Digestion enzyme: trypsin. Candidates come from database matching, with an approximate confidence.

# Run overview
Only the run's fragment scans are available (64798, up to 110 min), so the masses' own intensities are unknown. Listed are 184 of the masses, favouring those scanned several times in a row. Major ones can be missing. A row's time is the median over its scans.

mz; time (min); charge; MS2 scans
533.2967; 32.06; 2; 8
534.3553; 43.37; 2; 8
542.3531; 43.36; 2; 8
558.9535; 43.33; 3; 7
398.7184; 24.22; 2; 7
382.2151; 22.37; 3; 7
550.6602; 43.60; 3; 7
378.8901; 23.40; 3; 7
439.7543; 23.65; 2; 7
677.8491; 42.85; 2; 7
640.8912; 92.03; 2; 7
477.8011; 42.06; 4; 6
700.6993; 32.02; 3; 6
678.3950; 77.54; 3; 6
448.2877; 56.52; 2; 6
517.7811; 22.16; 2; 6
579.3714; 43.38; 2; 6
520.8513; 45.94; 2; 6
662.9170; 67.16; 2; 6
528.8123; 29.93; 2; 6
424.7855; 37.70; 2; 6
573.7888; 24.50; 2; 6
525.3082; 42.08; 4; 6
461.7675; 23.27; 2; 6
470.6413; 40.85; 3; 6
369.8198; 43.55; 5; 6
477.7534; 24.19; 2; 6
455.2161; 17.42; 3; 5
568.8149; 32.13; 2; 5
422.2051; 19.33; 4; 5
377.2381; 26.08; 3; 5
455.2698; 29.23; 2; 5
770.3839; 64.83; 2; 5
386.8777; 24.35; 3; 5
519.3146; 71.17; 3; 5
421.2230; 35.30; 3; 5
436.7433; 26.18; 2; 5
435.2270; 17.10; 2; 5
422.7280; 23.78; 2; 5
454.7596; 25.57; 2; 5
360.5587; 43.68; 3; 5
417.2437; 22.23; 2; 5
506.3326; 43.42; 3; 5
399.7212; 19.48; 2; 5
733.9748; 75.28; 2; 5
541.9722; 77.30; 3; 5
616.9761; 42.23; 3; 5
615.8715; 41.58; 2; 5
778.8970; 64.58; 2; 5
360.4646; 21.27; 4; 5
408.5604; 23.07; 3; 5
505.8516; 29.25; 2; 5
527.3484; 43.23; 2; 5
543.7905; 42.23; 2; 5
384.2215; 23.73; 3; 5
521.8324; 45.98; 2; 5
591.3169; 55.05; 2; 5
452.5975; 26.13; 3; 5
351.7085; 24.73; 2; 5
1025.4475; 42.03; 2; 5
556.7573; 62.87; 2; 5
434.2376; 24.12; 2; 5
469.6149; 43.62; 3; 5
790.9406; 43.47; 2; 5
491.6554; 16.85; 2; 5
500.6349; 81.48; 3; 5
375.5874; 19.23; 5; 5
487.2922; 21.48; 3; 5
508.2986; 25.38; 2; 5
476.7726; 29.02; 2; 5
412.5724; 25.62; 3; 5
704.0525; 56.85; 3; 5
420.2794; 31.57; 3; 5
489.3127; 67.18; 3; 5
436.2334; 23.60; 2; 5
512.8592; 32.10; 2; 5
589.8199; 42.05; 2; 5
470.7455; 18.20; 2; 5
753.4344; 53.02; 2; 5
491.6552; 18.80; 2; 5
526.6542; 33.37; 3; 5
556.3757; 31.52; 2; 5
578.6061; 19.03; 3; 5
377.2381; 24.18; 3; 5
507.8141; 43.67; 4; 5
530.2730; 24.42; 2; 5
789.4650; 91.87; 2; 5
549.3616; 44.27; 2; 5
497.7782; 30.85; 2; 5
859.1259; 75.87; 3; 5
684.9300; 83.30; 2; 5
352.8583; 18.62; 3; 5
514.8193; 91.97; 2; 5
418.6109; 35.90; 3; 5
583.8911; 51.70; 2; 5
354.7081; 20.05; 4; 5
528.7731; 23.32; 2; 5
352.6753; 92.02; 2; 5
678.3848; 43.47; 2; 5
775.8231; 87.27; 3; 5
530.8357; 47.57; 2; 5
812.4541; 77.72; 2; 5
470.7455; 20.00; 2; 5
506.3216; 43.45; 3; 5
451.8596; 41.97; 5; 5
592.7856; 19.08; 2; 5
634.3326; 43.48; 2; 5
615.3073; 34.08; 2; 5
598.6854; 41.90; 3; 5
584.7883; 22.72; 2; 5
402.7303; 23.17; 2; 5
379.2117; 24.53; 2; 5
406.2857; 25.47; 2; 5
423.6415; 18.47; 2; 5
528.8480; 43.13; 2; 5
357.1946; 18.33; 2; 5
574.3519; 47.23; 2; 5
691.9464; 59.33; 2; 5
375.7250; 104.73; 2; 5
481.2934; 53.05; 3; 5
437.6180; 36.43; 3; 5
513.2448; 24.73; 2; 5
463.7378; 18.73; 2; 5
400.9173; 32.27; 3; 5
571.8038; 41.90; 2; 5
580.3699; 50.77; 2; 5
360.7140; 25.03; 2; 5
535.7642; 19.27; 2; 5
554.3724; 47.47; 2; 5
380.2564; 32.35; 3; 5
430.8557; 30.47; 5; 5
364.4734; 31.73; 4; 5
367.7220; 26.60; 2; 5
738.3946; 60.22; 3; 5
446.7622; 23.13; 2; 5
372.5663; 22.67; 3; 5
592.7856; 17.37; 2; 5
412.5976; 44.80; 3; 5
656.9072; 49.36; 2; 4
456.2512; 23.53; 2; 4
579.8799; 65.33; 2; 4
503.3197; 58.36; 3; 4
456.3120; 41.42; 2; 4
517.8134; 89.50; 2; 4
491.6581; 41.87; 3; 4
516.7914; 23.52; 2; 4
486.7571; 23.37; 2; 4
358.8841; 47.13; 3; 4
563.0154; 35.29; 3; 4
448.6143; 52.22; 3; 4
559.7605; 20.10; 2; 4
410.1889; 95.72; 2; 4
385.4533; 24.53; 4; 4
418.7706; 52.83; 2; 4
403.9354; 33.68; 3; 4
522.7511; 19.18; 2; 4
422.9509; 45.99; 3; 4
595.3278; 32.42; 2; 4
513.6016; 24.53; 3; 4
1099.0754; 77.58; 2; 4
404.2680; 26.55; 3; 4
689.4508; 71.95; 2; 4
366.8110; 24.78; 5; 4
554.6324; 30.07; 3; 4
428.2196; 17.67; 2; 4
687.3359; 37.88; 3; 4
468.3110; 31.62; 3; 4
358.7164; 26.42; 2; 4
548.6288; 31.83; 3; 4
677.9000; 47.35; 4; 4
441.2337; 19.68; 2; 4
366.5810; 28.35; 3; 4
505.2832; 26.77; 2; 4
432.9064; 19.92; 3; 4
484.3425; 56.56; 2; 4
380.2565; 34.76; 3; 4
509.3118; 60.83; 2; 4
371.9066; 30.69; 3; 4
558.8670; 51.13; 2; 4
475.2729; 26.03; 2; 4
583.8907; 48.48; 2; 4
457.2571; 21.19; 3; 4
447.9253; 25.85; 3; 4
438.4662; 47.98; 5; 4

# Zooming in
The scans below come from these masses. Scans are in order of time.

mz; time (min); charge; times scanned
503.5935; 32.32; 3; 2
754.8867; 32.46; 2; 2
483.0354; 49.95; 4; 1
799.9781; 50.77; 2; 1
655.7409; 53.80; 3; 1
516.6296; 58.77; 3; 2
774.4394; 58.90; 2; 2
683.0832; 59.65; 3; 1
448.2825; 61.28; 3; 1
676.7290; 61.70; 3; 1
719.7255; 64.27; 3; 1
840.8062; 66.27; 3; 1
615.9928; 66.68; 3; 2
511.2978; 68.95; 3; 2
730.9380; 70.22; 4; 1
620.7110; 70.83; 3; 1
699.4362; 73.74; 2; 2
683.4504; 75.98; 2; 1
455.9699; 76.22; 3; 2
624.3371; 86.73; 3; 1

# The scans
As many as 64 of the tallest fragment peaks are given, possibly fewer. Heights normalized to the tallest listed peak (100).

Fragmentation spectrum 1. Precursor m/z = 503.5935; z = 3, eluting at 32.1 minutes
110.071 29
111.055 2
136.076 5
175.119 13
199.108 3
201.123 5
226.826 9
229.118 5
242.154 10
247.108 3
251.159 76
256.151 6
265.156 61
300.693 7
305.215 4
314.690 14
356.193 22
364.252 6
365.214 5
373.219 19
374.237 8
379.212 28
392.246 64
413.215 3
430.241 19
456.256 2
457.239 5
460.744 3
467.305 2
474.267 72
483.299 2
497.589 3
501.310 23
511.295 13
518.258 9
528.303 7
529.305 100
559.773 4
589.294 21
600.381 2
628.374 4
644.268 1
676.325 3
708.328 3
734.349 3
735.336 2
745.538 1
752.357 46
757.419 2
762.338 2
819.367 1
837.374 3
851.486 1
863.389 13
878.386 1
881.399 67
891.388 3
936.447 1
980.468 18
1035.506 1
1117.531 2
Assigned peaks: y1 at 175.119, y3 at 373.219, y4 at 474.267, y5 at 589.294, y6 at 752.357, y7 at 881.399, y8 at 980.468, y9 at 1117.531, b1 at 392.246, b2 at 529.305, b2^2+ at 265.156, b3 at 628.374, b3^2+ at 314.690, b4 at 757.419, b4^2+ at 379.212, b5^2+ at 460.744, b6 at 1035.506, b6^2+ at 518.258, y3-17 at 356.193, y4-18 at 456.256, y4-17 at 457.239, y6-18 at 734.349, y6-17 at 735.336, y7-18 at 863.389, b2-18 at 511.295, b2-18^2+ at 256.151, b7-18^2+ at 559.773, a1 at 364.252, a2 at 501.310, a3 at 600.381, prec-18^3+ at 497.589, internal-TP at 199.108, internal-VE-28 at 201.123, internal-VE at 229.118, immonium H at 110.071, immonium Y at 136.076, intact tag at 305.215
Rank 1: (+304.21)-SHVEYDTPTR
Reliability: 99%

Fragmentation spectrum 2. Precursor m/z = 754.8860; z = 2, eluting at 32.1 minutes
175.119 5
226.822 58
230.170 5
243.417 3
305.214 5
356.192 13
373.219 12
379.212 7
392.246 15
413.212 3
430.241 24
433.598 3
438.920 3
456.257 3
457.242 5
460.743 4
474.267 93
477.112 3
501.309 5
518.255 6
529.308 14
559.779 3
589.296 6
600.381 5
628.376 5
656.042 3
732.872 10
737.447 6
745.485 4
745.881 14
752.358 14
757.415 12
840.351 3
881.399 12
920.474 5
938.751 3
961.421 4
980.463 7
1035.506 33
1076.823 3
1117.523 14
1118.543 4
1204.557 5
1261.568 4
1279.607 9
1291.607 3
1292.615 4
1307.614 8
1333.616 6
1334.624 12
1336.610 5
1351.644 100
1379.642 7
The same neutral mass as scan 1, in a different charge state and at about the same time. The peaks in common include scan 1's y1, y3, y4, y5, y6, y7, y8 and y9.
Assigned peaks: y1 at 175.119, y3 at 373.219, y4 at 474.267, y5 at 589.296, y6 at 752.358, y7 at 881.399, y8 at 980.463, y9 at 1117.523, b1 at 392.246, b2 at 529.308, b3 at 628.376, b4 at 757.415, b5 at 920.474, b5^2+ at 460.743, b6 at 1035.506, b6^2+ at 518.255, y3-17 at 356.192, y4-18 at 456.257, y4-17 at 457.242, b7-18 at 1118.543, b7-18^2+ at 559.779, a2 at 501.309, a3 at 600.381, prec-18^2+ at 745.881, intact tag at 305.214
Rank 1: (+304.21)-SHVEYDTPTR
Reliability: 99%

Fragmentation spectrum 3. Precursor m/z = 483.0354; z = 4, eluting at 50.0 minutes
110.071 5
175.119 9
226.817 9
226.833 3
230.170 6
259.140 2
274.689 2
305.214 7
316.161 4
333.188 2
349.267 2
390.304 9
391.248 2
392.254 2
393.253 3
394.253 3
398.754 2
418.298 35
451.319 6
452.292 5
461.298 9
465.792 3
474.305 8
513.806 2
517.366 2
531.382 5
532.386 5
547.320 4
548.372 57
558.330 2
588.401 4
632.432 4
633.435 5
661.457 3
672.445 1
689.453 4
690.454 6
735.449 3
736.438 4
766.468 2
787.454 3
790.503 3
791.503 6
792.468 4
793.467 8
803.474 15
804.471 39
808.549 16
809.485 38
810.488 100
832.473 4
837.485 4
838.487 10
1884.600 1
Assigned peaks: y1 at 451.319, y2 at 548.372, y2^2+ at 274.689, b1 at 418.298, b2 at 517.366, b3 at 588.401, b5^2+ at 398.754, b8^2+ at 558.330, b7-18^2+ at 513.806, a1 at 390.304, immonium H at 110.071, intact tag at 305.214
Rank 1: (+304.21)-IVAHATFAHEPK(+304.21)
Reliability: 99%

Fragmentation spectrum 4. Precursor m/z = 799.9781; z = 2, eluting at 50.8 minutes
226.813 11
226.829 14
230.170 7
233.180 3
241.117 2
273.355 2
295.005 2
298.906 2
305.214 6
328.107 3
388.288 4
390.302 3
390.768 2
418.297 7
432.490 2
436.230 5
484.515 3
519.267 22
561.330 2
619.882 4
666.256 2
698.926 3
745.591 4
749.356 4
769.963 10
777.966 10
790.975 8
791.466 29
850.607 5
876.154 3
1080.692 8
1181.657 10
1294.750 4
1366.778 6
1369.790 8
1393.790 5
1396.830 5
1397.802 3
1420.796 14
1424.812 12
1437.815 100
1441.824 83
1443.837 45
Assigned peaks: y4 at 519.267, y6 at 749.356, y7 at 1181.657, b1 at 418.297, b2 at 850.607, b4 at 1080.692, b6^2+ at 619.882, a1 at 390.302, prec-18^2+ at 790.975, prec-17^2+ at 791.466, intact tag at 305.214
Rank 1: (+304.21)-IK(+304.21)TETGWR
Reliability: 98%

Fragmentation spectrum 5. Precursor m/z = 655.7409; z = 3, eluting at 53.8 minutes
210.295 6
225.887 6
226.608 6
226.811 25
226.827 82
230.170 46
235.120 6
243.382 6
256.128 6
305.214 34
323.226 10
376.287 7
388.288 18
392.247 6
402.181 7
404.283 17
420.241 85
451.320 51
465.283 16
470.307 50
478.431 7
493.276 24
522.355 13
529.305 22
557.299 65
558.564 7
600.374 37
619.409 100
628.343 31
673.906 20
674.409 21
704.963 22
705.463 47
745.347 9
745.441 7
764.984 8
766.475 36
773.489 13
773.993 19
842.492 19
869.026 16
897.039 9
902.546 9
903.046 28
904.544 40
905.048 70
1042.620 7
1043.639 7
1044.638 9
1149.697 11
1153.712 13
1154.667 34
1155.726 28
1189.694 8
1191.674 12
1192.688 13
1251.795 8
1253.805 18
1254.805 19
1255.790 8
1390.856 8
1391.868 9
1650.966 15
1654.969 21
Assigned peaks: y1 at 451.320, y2 at 522.355, y3 at 619.409, y4 at 766.475, y7^2+ at 704.963, y7^3+ at 470.307, y8^2+ at 773.489, b1 at 420.241, b2 at 557.299, b5^2+ at 600.374, b6^2+ at 673.906, y8-17^2+ at 764.984, a1 at 392.247, a2 at 529.305, intact tag at 305.214, b6^2+ iso1 at 674.409, y8^2+ iso1 at 773.993
Rank 1: (+304.21)-DHPIK(+304.21)FPAK(+304.21)
Reliability: 60%
Close rivals: (+304.21)-DHPLK(+304.21)FPAK(+304.21) [35%]
The I/L forms fit the peaks equally well.

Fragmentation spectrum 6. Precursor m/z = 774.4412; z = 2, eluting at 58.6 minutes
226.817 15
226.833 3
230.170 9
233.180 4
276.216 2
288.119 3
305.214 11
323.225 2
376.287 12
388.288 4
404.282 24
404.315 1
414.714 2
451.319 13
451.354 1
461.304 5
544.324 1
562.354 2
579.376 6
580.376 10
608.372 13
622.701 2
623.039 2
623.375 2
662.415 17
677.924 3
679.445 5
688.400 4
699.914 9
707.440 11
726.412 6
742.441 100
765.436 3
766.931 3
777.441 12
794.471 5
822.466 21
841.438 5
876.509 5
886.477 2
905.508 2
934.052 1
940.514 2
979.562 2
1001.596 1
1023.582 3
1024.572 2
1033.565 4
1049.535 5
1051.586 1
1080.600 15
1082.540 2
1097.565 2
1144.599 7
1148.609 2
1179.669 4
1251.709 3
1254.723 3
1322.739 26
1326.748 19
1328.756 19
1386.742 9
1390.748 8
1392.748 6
Assigned peaks: y1 at 451.319, y2 at 579.376, y3 at 726.412, y4 at 841.438, y5 at 940.514, y7 at 1144.599, b1 at 404.282, b2 at 461.304, b3 at 608.372, b4 at 707.440, b5 at 822.466, b7 at 1097.565, y2-17 at 562.354, y3-64 at 662.415, y4-64 at 777.441, y5-64 at 876.509, y6-64 at 1023.582, y7-64 at 1080.600, b6-64 at 905.508, b7-64 at 1033.565, a1 at 376.287, a3 at 580.376, a4 at 679.445, a5 at 794.471, prec-64^2+ at 742.441, prec-18^2+ at 765.436, intact tag at 305.214
Rank 1: (+304.21)-VGFVDM(+15.99)QK(+304.21)
Reliability: 99%

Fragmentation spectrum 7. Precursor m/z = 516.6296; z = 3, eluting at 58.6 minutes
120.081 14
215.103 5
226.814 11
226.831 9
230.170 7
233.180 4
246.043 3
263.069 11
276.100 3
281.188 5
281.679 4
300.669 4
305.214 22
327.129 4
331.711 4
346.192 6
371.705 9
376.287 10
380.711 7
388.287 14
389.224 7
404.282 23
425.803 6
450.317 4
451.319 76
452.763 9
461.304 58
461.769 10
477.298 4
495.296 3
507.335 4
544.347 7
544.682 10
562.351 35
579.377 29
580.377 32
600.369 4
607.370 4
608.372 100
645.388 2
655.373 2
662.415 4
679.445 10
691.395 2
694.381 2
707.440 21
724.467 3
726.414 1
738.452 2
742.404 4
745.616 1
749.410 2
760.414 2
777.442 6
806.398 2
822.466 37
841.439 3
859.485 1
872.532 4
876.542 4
The same neutral mass as scan 6, in a different charge state and at about the same time. The peaks in common include scan 6's b2, b3, b4, b5, y1, y2, y3 and y4.
Assigned peaks: y1 at 451.319, y2 at 579.377, y3 at 726.414, y4 at 841.439, b1 at 404.282, b2 at 461.304, b3 at 608.372, b4 at 707.440, b5 at 822.466, y2-17 at 562.351, y2-17^2+ at 281.679, y3-64 at 662.415, y4-64 at 777.442, a1 at 376.287, a3 at 580.377, a4 at 679.445, prec-64^3+ at 495.296, internal-VD at 215.103, internal-DM(+15.99) at 263.069, internal-M(+15.99)Q at 276.100, immonium F at 120.081, intact tag at 305.214
Rank 1: (+304.21)-VGFVDM(+15.99)QK(+304.21)
Reliability: 99%

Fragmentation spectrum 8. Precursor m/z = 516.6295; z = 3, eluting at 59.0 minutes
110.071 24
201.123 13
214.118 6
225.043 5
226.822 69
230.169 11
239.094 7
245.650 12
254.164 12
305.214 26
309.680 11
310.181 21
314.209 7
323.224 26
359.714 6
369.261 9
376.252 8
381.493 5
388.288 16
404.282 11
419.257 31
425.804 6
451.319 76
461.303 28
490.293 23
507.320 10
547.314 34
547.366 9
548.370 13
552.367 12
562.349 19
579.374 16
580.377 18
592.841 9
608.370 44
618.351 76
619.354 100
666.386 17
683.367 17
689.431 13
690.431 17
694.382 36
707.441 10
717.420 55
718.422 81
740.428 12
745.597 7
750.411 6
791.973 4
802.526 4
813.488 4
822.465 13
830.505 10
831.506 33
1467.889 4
Same precursor as scan 7 and at about the same time. Shared peaks include scan 7's b1, b2, b3, b4, b5, y1 and y2.
Assigned peaks: y1 at 451.319, y2 at 579.374, b1 at 404.282, b2 at 461.303, b3 at 608.370, b4 at 707.441, b5 at 822.465, y2-17 at 562.349, b4-18 at 689.431, a3 at 580.377, intact tag at 305.214
Rank 1: (+304.21)-VGFVDM(+15.99)QK(+304.21)
Reliability: 99%

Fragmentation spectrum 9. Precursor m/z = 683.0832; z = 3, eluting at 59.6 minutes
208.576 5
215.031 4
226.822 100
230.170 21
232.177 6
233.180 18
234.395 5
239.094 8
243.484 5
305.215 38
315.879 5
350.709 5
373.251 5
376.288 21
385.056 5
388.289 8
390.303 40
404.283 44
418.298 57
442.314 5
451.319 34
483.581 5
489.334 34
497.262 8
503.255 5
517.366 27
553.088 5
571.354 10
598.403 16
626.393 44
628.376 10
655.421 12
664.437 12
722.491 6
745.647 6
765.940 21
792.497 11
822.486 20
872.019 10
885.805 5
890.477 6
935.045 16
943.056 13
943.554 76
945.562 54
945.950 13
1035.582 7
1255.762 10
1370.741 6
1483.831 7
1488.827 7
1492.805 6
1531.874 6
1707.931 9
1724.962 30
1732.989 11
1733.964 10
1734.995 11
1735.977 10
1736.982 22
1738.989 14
Assigned peaks: y1 at 451.319, y2^2+ at 442.314, y4^2+ at 571.354, y5 at 1255.762, y5^2+ at 628.376, y7^2+ at 765.940, y8^2+ at 822.486, b1 at 404.283, b2 at 517.366, b3 at 664.437, b4 at 792.497, b6 at 1035.582, a1 at 376.288, intact tag at 305.215
Rank 1: (+304.21)-VIFQNEEK(+304.21)K(+304.21)
Reliability: 99%

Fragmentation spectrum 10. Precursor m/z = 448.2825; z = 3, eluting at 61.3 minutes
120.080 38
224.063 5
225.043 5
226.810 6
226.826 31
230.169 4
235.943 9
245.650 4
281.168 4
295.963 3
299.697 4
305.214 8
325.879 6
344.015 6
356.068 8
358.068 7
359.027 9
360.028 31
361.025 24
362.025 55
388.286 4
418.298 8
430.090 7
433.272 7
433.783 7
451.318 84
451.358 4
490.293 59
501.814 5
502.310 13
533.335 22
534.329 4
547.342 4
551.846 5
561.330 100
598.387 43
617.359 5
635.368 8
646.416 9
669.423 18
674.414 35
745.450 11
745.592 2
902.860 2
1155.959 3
Assigned peaks: y1 at 451.318, y2 at 598.387, y2^2+ at 299.697, y3 at 669.423, b1 at 433.272, b2 at 490.293, b3 at 561.330, b4 at 674.414, b5 at 745.450, a3 at 533.335, a4 at 646.416, immonium F at 120.080, intact tag at 305.214
Rank 1: (+304.21)-QGALAFK(+304.21)
Reliability: 99%

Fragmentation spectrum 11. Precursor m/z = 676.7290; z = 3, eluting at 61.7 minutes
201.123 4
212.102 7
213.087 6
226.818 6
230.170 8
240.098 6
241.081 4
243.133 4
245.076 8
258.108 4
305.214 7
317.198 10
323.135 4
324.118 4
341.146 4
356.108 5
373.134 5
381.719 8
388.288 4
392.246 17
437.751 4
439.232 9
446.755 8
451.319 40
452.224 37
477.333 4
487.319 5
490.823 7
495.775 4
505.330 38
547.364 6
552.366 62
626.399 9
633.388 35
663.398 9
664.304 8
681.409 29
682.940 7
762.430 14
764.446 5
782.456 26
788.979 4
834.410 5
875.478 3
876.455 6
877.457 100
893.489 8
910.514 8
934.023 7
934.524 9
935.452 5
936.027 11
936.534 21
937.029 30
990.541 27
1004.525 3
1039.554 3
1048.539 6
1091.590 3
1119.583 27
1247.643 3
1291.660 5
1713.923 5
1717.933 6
Assigned peaks: y4 at 452.224, y6 at 664.304, y8 at 834.410, y9 at 935.452, y10 at 1048.539, y13 at 1291.660, b4^2+ at 490.823, b5^2+ at 547.364, b7^2+ at 626.399, b8^2+ at 682.940, b10^2+ at 788.979, intact tag at 305.214
Rank 1: (+304.21)-K(+304.21)SGVLTGLPDGYGR
Reliability: 90%
Probable co-eluting peptide: (+304.21)-SIQEDLEQTETK(+304.21)/3 at m/z 677.04, with y1 at 451.319, b2 at 505.330, y2 at 552.366, b3 at 633.388, y3 at 681.409, b4 at 762.430, y4 at 782.456, b5 at 877.457, y5 at 910.514, b6 at 990.541, y6 at 1039.554, b7 at 1119.583, b8 at 1247.643

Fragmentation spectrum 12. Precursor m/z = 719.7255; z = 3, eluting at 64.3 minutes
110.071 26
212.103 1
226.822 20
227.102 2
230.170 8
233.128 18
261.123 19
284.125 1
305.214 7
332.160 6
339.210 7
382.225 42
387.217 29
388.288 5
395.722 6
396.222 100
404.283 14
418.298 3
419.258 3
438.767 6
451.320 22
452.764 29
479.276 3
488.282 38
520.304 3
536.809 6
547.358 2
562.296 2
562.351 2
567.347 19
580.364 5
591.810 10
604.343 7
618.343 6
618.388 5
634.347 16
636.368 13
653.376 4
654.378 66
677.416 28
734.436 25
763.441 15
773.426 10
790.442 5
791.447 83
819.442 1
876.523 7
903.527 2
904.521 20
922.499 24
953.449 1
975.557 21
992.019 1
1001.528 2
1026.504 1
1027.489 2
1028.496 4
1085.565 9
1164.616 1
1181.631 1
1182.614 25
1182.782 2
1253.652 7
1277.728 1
Assigned peaks: y1 at 451.320, y2 at 580.364, y3 at 677.416, y3^2+ at 339.210, y4 at 734.436, y6 at 922.499, y7 at 1085.565, y8 at 1182.614, y8^2+ at 591.810, y9 at 1253.652, b1 at 404.283, b2 at 567.347, b3 at 654.378, b4^2+ at 396.222, b5 at 904.521, b5^2+ at 452.764, b6 at 975.557, b6^2+ at 488.282, b7^2+ at 536.809, b8^2+ at 618.343, y2-18 at 562.351, b3-18 at 636.368, b4-18 at 773.426, b4-18^2+ at 387.217, b6-18^2+ at 479.276, a5 at 876.523, internal-GGP at 212.103, internal-PE at 227.102, internal-PY-28 at 233.128, internal-PY at 261.123, internal-GPE at 284.125, internal-APY at 332.160, immonium H at 110.071, intact tag at 305.214
Rank 1: (+304.21)-VYSHIAPYMGGPEK(+304.21)
Reliability: 99%

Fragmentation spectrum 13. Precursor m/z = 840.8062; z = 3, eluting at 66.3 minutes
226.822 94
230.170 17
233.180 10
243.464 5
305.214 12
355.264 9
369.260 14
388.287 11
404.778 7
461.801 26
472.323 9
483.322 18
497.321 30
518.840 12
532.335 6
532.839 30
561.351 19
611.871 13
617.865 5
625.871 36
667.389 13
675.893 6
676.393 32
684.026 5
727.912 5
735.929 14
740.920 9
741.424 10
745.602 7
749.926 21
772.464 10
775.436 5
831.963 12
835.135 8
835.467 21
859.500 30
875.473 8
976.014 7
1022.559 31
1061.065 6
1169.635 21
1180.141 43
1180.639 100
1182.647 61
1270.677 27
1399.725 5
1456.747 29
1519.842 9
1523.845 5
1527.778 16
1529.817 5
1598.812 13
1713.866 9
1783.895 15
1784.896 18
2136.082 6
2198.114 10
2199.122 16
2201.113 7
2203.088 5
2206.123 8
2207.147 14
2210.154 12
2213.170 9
Assigned peaks: y4 at 472.323, y7 at 772.464, y8 at 859.500, y9 at 1022.559, y10 at 1169.635, y11 at 1270.677, y12 at 1399.725, y13 at 1456.747, y14 at 1527.778, y15 at 1598.812, y17 at 1783.895, b1^2+ at 369.260, b2^2+ at 404.778, b3^2+ at 461.801, b4^2+ at 497.321, b5^2+ at 532.839, b6^2+ at 561.351, b7^2+ at 625.871, b8^2+ at 676.393, b9^2+ at 749.926, b8-18^2+ at 667.389, b9-18^2+ at 740.920, b9-17^2+ at 741.424, prec-17^3+ at 835.135, intact tag at 305.214, prec-17^3+ iso1 at 835.467, y17 iso1 at 1784.896
Rank 1: (+304.21)-K(+304.21)ANAAGETFYSSNVALIR
Reliability: 99%

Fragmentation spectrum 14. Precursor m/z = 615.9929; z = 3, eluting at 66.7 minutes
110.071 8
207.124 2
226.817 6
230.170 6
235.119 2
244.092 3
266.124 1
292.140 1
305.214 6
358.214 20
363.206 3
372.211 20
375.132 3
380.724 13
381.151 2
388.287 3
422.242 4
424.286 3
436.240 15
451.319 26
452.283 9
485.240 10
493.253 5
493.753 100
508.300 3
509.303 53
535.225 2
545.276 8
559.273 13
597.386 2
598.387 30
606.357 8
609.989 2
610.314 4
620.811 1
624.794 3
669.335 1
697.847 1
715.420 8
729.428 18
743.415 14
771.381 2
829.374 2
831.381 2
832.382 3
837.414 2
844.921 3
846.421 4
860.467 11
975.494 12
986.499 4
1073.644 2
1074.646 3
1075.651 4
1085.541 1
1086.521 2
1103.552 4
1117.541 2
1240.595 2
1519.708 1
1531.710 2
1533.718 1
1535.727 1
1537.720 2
Assigned peaks: y1 at 451.319, y2 at 598.387, y3 at 729.428, y4 at 860.467, y5 at 975.494, y6 at 1103.552, y7^2+ at 620.811, y8^2+ at 669.335, y9^2+ at 697.847, b1 at 452.283, b2 at 509.303, b3 at 606.357, b4 at 743.415, b4^2+ at 372.211, b5^2+ at 436.240, b6 at 986.499, b6^2+ at 493.753, b7 at 1117.541, b7^2+ at 559.273, b8^2+ at 624.794, y6-18 at 1085.541, y6-17 at 1086.521, b4-18^2+ at 363.206, b6-17^2+ at 485.240, a1 at 424.286, a4 at 715.420, prec-18^3+ at 609.989, prec-17^3+ at 610.314, internal-PH-28 at 207.124, internal-PH at 235.119, internal-QD at 244.092, internal-HQ at 266.124, internal-GPH at 292.140, internal-QDM at 375.132, internal-HQD at 381.151, immonium H at 110.071, intact tag at 305.214
Rank 1: (+304.21)-FGPHQDMMFK(+304.21)
Reliability: 99%

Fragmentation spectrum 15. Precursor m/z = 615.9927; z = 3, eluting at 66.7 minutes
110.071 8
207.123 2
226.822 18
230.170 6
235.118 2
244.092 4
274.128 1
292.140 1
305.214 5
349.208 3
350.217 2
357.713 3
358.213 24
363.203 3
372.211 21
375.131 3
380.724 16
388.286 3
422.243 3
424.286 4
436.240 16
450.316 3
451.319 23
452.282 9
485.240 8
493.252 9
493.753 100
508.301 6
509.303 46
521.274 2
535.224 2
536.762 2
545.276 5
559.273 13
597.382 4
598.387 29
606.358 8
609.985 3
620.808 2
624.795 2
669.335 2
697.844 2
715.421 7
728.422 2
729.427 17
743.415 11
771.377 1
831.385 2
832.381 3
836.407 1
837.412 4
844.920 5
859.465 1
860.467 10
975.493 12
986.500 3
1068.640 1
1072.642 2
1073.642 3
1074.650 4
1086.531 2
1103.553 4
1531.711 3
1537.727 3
The same precursor as scan 14 and at about the same time. Shared peaks include scan 14's y2, y3, y4, y5, y6, y7^2+, y8^2+ and y9^2+.
Assigned peaks: y1 at 451.319, y2 at 598.387, y3 at 729.427, y4 at 860.467, y5 at 975.493, y6 at 1103.553, y7^2+ at 620.808, y8^2+ at 669.335, y9^2+ at 697.844, b1 at 452.282, b2 at 509.303, b3 at 606.358, b4 at 743.415, b4^2+ at 372.211, b5^2+ at 436.240, b6 at 986.500, b6^2+ at 493.753, b7^2+ at 559.273, b8^2+ at 624.795, y6-17 at 1086.531, b4-18^2+ at 363.203, b6-17^2+ at 485.240, a1 at 424.286, a4 at 715.421, prec-18^3+ at 609.985, internal-PH-28 at 207.123, internal-PH at 235.118, internal-QD at 244.092, internal-GPH at 292.140, internal-QDM at 375.131, immonium H at 110.071, intact tag at 305.214
Rank 1: (+304.21)-FGPHQDMMFK(+304.21)
Reliability: 99%

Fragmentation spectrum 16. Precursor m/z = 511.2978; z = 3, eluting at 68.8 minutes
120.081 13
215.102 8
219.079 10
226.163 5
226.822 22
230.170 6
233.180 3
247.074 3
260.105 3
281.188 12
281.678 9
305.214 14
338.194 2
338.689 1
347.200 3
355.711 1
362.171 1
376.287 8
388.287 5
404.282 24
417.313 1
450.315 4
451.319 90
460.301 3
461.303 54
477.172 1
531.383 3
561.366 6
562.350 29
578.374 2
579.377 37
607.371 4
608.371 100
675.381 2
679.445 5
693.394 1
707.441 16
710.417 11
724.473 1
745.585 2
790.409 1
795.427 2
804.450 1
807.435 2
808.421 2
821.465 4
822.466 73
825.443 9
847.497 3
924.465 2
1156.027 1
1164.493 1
Compared with scan 8, the neutral mass is about 16.00 Da lighter. The peaks in common include that scan's b1, b2, b3, b4, b5, y1 and y2.
Assigned peaks: y1 at 451.319, y1^2+ at 226.163, y2 at 579.377, y3 at 710.417, y3^2+ at 355.711, y4 at 825.443, b1 at 404.282, b2 at 461.303, b3 at 608.371, b4 at 707.441, b5 at 822.466, y2-18 at 561.366, y2-17 at 562.350, y2-17^2+ at 281.678, y3-17 at 693.394, y3-17^2+ at 347.200, y4-18 at 807.435, y4-17 at 808.421, b5-18 at 804.450, a1 at 376.287, a4 at 679.445, internal-VD at 215.102, internal-DM-28 at 219.079, internal-DM at 247.074, internal-MQ at 260.105, internal-FVD at 362.171, immonium F at 120.081, intact tag at 305.214
Rank 1: (+304.21)-VGFVDMQK(+304.21)
Reliability: 99%

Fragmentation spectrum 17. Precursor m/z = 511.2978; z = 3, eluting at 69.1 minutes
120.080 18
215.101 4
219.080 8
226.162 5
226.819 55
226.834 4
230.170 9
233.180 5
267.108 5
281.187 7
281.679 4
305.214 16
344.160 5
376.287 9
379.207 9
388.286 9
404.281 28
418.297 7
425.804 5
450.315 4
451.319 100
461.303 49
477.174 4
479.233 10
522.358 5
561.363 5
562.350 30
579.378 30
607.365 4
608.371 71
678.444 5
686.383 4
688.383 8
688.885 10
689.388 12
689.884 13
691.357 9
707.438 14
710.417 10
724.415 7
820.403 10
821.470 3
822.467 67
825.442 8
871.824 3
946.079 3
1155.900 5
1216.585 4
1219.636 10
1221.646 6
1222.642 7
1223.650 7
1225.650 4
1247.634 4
The same precursor as scan 16 and at about the same time. Recurring here: that scan's b3, b4, b5, y1, y1^2+, y2, y3 and y4.
Assigned peaks: y1 at 451.319, y1^2+ at 226.162, y2 at 579.378, y3 at 710.417, y4 at 825.442, b1 at 404.281, b2 at 461.303, b3 at 608.371, b4 at 707.438, b5 at 822.467, y2-18 at 561.363, y2-17 at 562.350, y2-17^2+ at 281.679, a1 at 376.287, internal-VD at 215.101, immonium F at 120.080, intact tag at 305.214
Rank 1: (+304.21)-VGFVDMQK(+304.21)
Reliability: 99%

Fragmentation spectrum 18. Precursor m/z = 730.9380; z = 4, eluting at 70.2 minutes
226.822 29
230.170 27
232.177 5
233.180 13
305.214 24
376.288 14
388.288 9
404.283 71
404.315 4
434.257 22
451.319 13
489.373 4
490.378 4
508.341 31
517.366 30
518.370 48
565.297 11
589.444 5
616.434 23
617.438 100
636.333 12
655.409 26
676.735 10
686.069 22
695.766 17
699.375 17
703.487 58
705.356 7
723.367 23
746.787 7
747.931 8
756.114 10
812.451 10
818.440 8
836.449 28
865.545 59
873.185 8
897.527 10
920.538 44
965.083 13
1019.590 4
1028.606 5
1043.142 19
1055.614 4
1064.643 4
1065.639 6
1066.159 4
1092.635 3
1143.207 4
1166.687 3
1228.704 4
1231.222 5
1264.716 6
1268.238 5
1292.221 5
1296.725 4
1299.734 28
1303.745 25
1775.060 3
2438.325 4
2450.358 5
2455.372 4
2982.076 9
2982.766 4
Assigned peaks: y1 at 451.319, y2 at 508.341, y3 at 655.409, y5 at 865.545, y10^2+ at 1043.142, y10^3+ at 695.766, y12^2+ at 1143.207, b1 at 434.257, b2 at 565.297, b3 at 636.333, b4 at 723.367, b5 at 836.449, b8^2+ at 747.931, b9^2+ at 812.451, b10^2+ at 1028.606, b10^3+ at 686.069, b12^3+ at 756.114, b4-18 at 705.356, b5-18 at 818.440, b10-18^2+ at 1019.590, intact tag at 305.214
Rank 1: (+304.21)-EMASLPK(+304.21)EEK(+304.21)PLFGK(+304.21)
Reliability: 99%

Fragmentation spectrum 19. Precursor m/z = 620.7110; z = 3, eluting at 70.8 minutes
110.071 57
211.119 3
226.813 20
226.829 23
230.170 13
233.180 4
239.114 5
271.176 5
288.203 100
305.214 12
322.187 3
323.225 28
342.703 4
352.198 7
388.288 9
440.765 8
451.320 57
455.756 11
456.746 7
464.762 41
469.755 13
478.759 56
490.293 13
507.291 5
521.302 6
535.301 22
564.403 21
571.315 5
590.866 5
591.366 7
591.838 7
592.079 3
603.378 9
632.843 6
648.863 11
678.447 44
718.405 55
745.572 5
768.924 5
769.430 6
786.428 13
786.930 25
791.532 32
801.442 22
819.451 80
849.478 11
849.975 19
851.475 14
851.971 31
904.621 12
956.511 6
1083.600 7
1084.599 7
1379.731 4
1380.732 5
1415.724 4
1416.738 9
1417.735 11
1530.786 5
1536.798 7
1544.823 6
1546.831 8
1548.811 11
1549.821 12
Assigned peaks: y1 at 451.320, y2 at 564.403, y3 at 678.447, y4 at 791.532, y5 at 904.621, b2 at 490.293, b3 at 603.378, b4 at 718.405, b5 at 819.451, b6 at 956.511, b6^2+ at 478.759, b7^2+ at 535.301, b8^2+ at 591.838, b9^2+ at 648.863, b5-18 at 801.442, b6-18^2+ at 469.755, internal-TH-28 at 211.119, internal-TH at 239.114, internal-THL at 352.198, immonium H at 110.071, intact tag at 305.214
Rank 1: (+304.21)-NALDTHLLNIK(+304.21)
Reliability: 99%

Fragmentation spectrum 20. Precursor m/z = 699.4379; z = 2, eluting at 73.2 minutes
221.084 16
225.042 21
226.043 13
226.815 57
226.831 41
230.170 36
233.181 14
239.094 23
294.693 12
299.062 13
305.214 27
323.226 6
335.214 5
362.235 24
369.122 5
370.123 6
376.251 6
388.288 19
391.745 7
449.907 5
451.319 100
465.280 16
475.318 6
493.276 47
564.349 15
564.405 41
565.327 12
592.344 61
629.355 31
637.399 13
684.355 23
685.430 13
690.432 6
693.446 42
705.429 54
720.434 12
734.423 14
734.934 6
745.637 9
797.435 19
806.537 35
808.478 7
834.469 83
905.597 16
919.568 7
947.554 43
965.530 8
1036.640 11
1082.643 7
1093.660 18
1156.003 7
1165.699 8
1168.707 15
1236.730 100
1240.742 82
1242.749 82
Assigned peaks: y1 at 451.319, y2 at 564.405, y3 at 693.446, y4 at 806.537, y5 at 905.597, y6 at 1036.640, b1 at 362.235, b2 at 493.276, b3 at 592.344, b4 at 705.429, b5 at 834.469, b6 at 947.554, a2 at 465.280, a3 at 564.349, prec-18^2+ at 690.432, intact tag at 305.214
Rank 1: (+304.21)-GMVLEIK(+304.21)
Reliability: 99%

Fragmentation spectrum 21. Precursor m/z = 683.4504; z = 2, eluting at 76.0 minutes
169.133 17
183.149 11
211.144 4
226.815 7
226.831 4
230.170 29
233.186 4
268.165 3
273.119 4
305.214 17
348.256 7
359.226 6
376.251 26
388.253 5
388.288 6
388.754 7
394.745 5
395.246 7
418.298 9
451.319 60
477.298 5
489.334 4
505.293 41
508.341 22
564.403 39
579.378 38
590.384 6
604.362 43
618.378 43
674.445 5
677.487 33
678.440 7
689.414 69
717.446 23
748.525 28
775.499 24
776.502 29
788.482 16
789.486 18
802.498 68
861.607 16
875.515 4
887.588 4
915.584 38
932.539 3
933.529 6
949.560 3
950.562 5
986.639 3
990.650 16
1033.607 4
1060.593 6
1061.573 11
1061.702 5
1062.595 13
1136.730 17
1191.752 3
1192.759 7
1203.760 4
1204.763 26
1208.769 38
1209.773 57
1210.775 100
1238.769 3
Assigned peaks: y1 at 451.319, y2 at 564.403, y3 at 677.487, y4 at 748.525, y5 at 861.607, y6 at 990.650, b1 at 376.251, b2 at 505.293, b3 at 618.378, b4 at 689.414, b5 at 802.498, b6 at 915.584, a1 at 348.256, a2 at 477.298, a3 at 590.384, a6 at 887.588, prec-18^2+ at 674.445, intact tag at 305.214
Rank 1: (+304.21)-AELALLK(+304.21)
Reliability: 99%
Probable co-eluting peptide: (+304.21)-LADIASGQPLPVAGK(+304.21)/3 at m/z 682.41, with b2 at 489.334, y2 at 508.341, y3 at 579.378, b3 at 604.362, b4 at 717.446, y5 at 775.499, b5 at 788.482, b6 at 875.515, b7 at 932.539, b8 at 1060.593

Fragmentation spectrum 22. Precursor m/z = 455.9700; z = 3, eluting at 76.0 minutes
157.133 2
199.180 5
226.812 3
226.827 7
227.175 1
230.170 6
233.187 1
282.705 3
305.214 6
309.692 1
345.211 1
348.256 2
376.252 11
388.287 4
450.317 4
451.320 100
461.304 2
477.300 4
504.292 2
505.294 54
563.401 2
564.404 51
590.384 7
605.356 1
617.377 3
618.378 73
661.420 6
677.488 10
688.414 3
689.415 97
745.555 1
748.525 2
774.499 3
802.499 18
The same neutral mass as scan 21, at another charge and at about the same time. Recurring here: scan 21's b2, b3, b4, b5, y1, y2, y3 and y4.
Assigned peaks: y1 at 451.320, y2 at 564.404, y2^2+ at 282.705, y3 at 677.488, y4 at 748.525, b1 at 376.252, b2 at 505.294, b3 at 618.378, b4 at 689.415, b5 at 802.499, a1 at 348.256, a2 at 477.300, a3 at 590.384, a4 at 661.420, a5 at 774.499, internal-LL-28 at 199.180, internal-LL at 227.175, intact tag at 305.214
Rank 1: (+304.21)-AELALLK(+304.21)
Reliability: 98%

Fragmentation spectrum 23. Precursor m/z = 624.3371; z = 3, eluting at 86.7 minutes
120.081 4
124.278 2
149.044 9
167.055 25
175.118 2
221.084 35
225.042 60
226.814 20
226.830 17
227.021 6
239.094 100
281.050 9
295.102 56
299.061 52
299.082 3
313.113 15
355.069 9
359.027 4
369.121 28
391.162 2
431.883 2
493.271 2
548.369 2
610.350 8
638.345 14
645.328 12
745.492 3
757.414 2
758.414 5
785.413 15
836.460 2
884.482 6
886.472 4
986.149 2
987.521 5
Assigned peaks: y1 at 175.118, y6 at 645.328, y7 at 758.414, y8 at 886.472, y9 at 987.521, b3 at 638.345, b4 at 785.413, b5 at 884.482, a3 at 610.350, a4 at 757.414, immonium F at 120.081
Rank 1: (+304.21)-FGEFVTQLGNAVER
Reliability: 90%

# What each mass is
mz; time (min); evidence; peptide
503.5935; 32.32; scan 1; (+304.21)-SHVEYDTPTR
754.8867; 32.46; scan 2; (+304.21)-SHVEYDTPTR
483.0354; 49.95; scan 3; (+304.21)-IVAHATFAHEPK(+304.21)
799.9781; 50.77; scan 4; (+304.21)-IK(+304.21)TETGWR
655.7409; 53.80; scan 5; (+304.21)-DHPIK(+304.21)FPAK(+304.21) (I or L uncertain)
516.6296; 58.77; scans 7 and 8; (+304.21)-VGFVDM(+15.99)QK(+304.21)
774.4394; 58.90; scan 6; (+304.21)-VGFVDM(+15.99)QK(+304.21)
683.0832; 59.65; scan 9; (+304.21)-VIFQNEEK(+304.21)K(+304.21)
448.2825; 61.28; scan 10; (+304.21)-QGALAFK(+304.21)
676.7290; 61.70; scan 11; (+304.21)-K(+304.21)SGVLTGLPDGYGR
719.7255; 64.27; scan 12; (+304.21)-VYSHIAPYMGGPEK(+304.21)
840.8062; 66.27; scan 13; (+304.21)-K(+304.21)ANAAGETFYSSNVALIR
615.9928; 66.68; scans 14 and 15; (+304.21)-FGPHQDMMFK(+304.21)
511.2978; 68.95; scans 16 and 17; (+304.21)-VGFVDMQK(+304.21)
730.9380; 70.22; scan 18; (+304.21)-EMASLPK(+304.21)EEK(+304.21)PLFGK(+304.21)
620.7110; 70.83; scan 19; (+304.21)-NALDTHLLNIK(+304.21)
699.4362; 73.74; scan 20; (+304.21)-GMVLEIK(+304.21)
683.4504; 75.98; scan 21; (+304.21)-AELALLK(+304.21)
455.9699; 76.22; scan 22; (+304.21)-AELALLK(+304.21)
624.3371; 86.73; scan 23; (+304.21)-FGEFVTQLGNAVER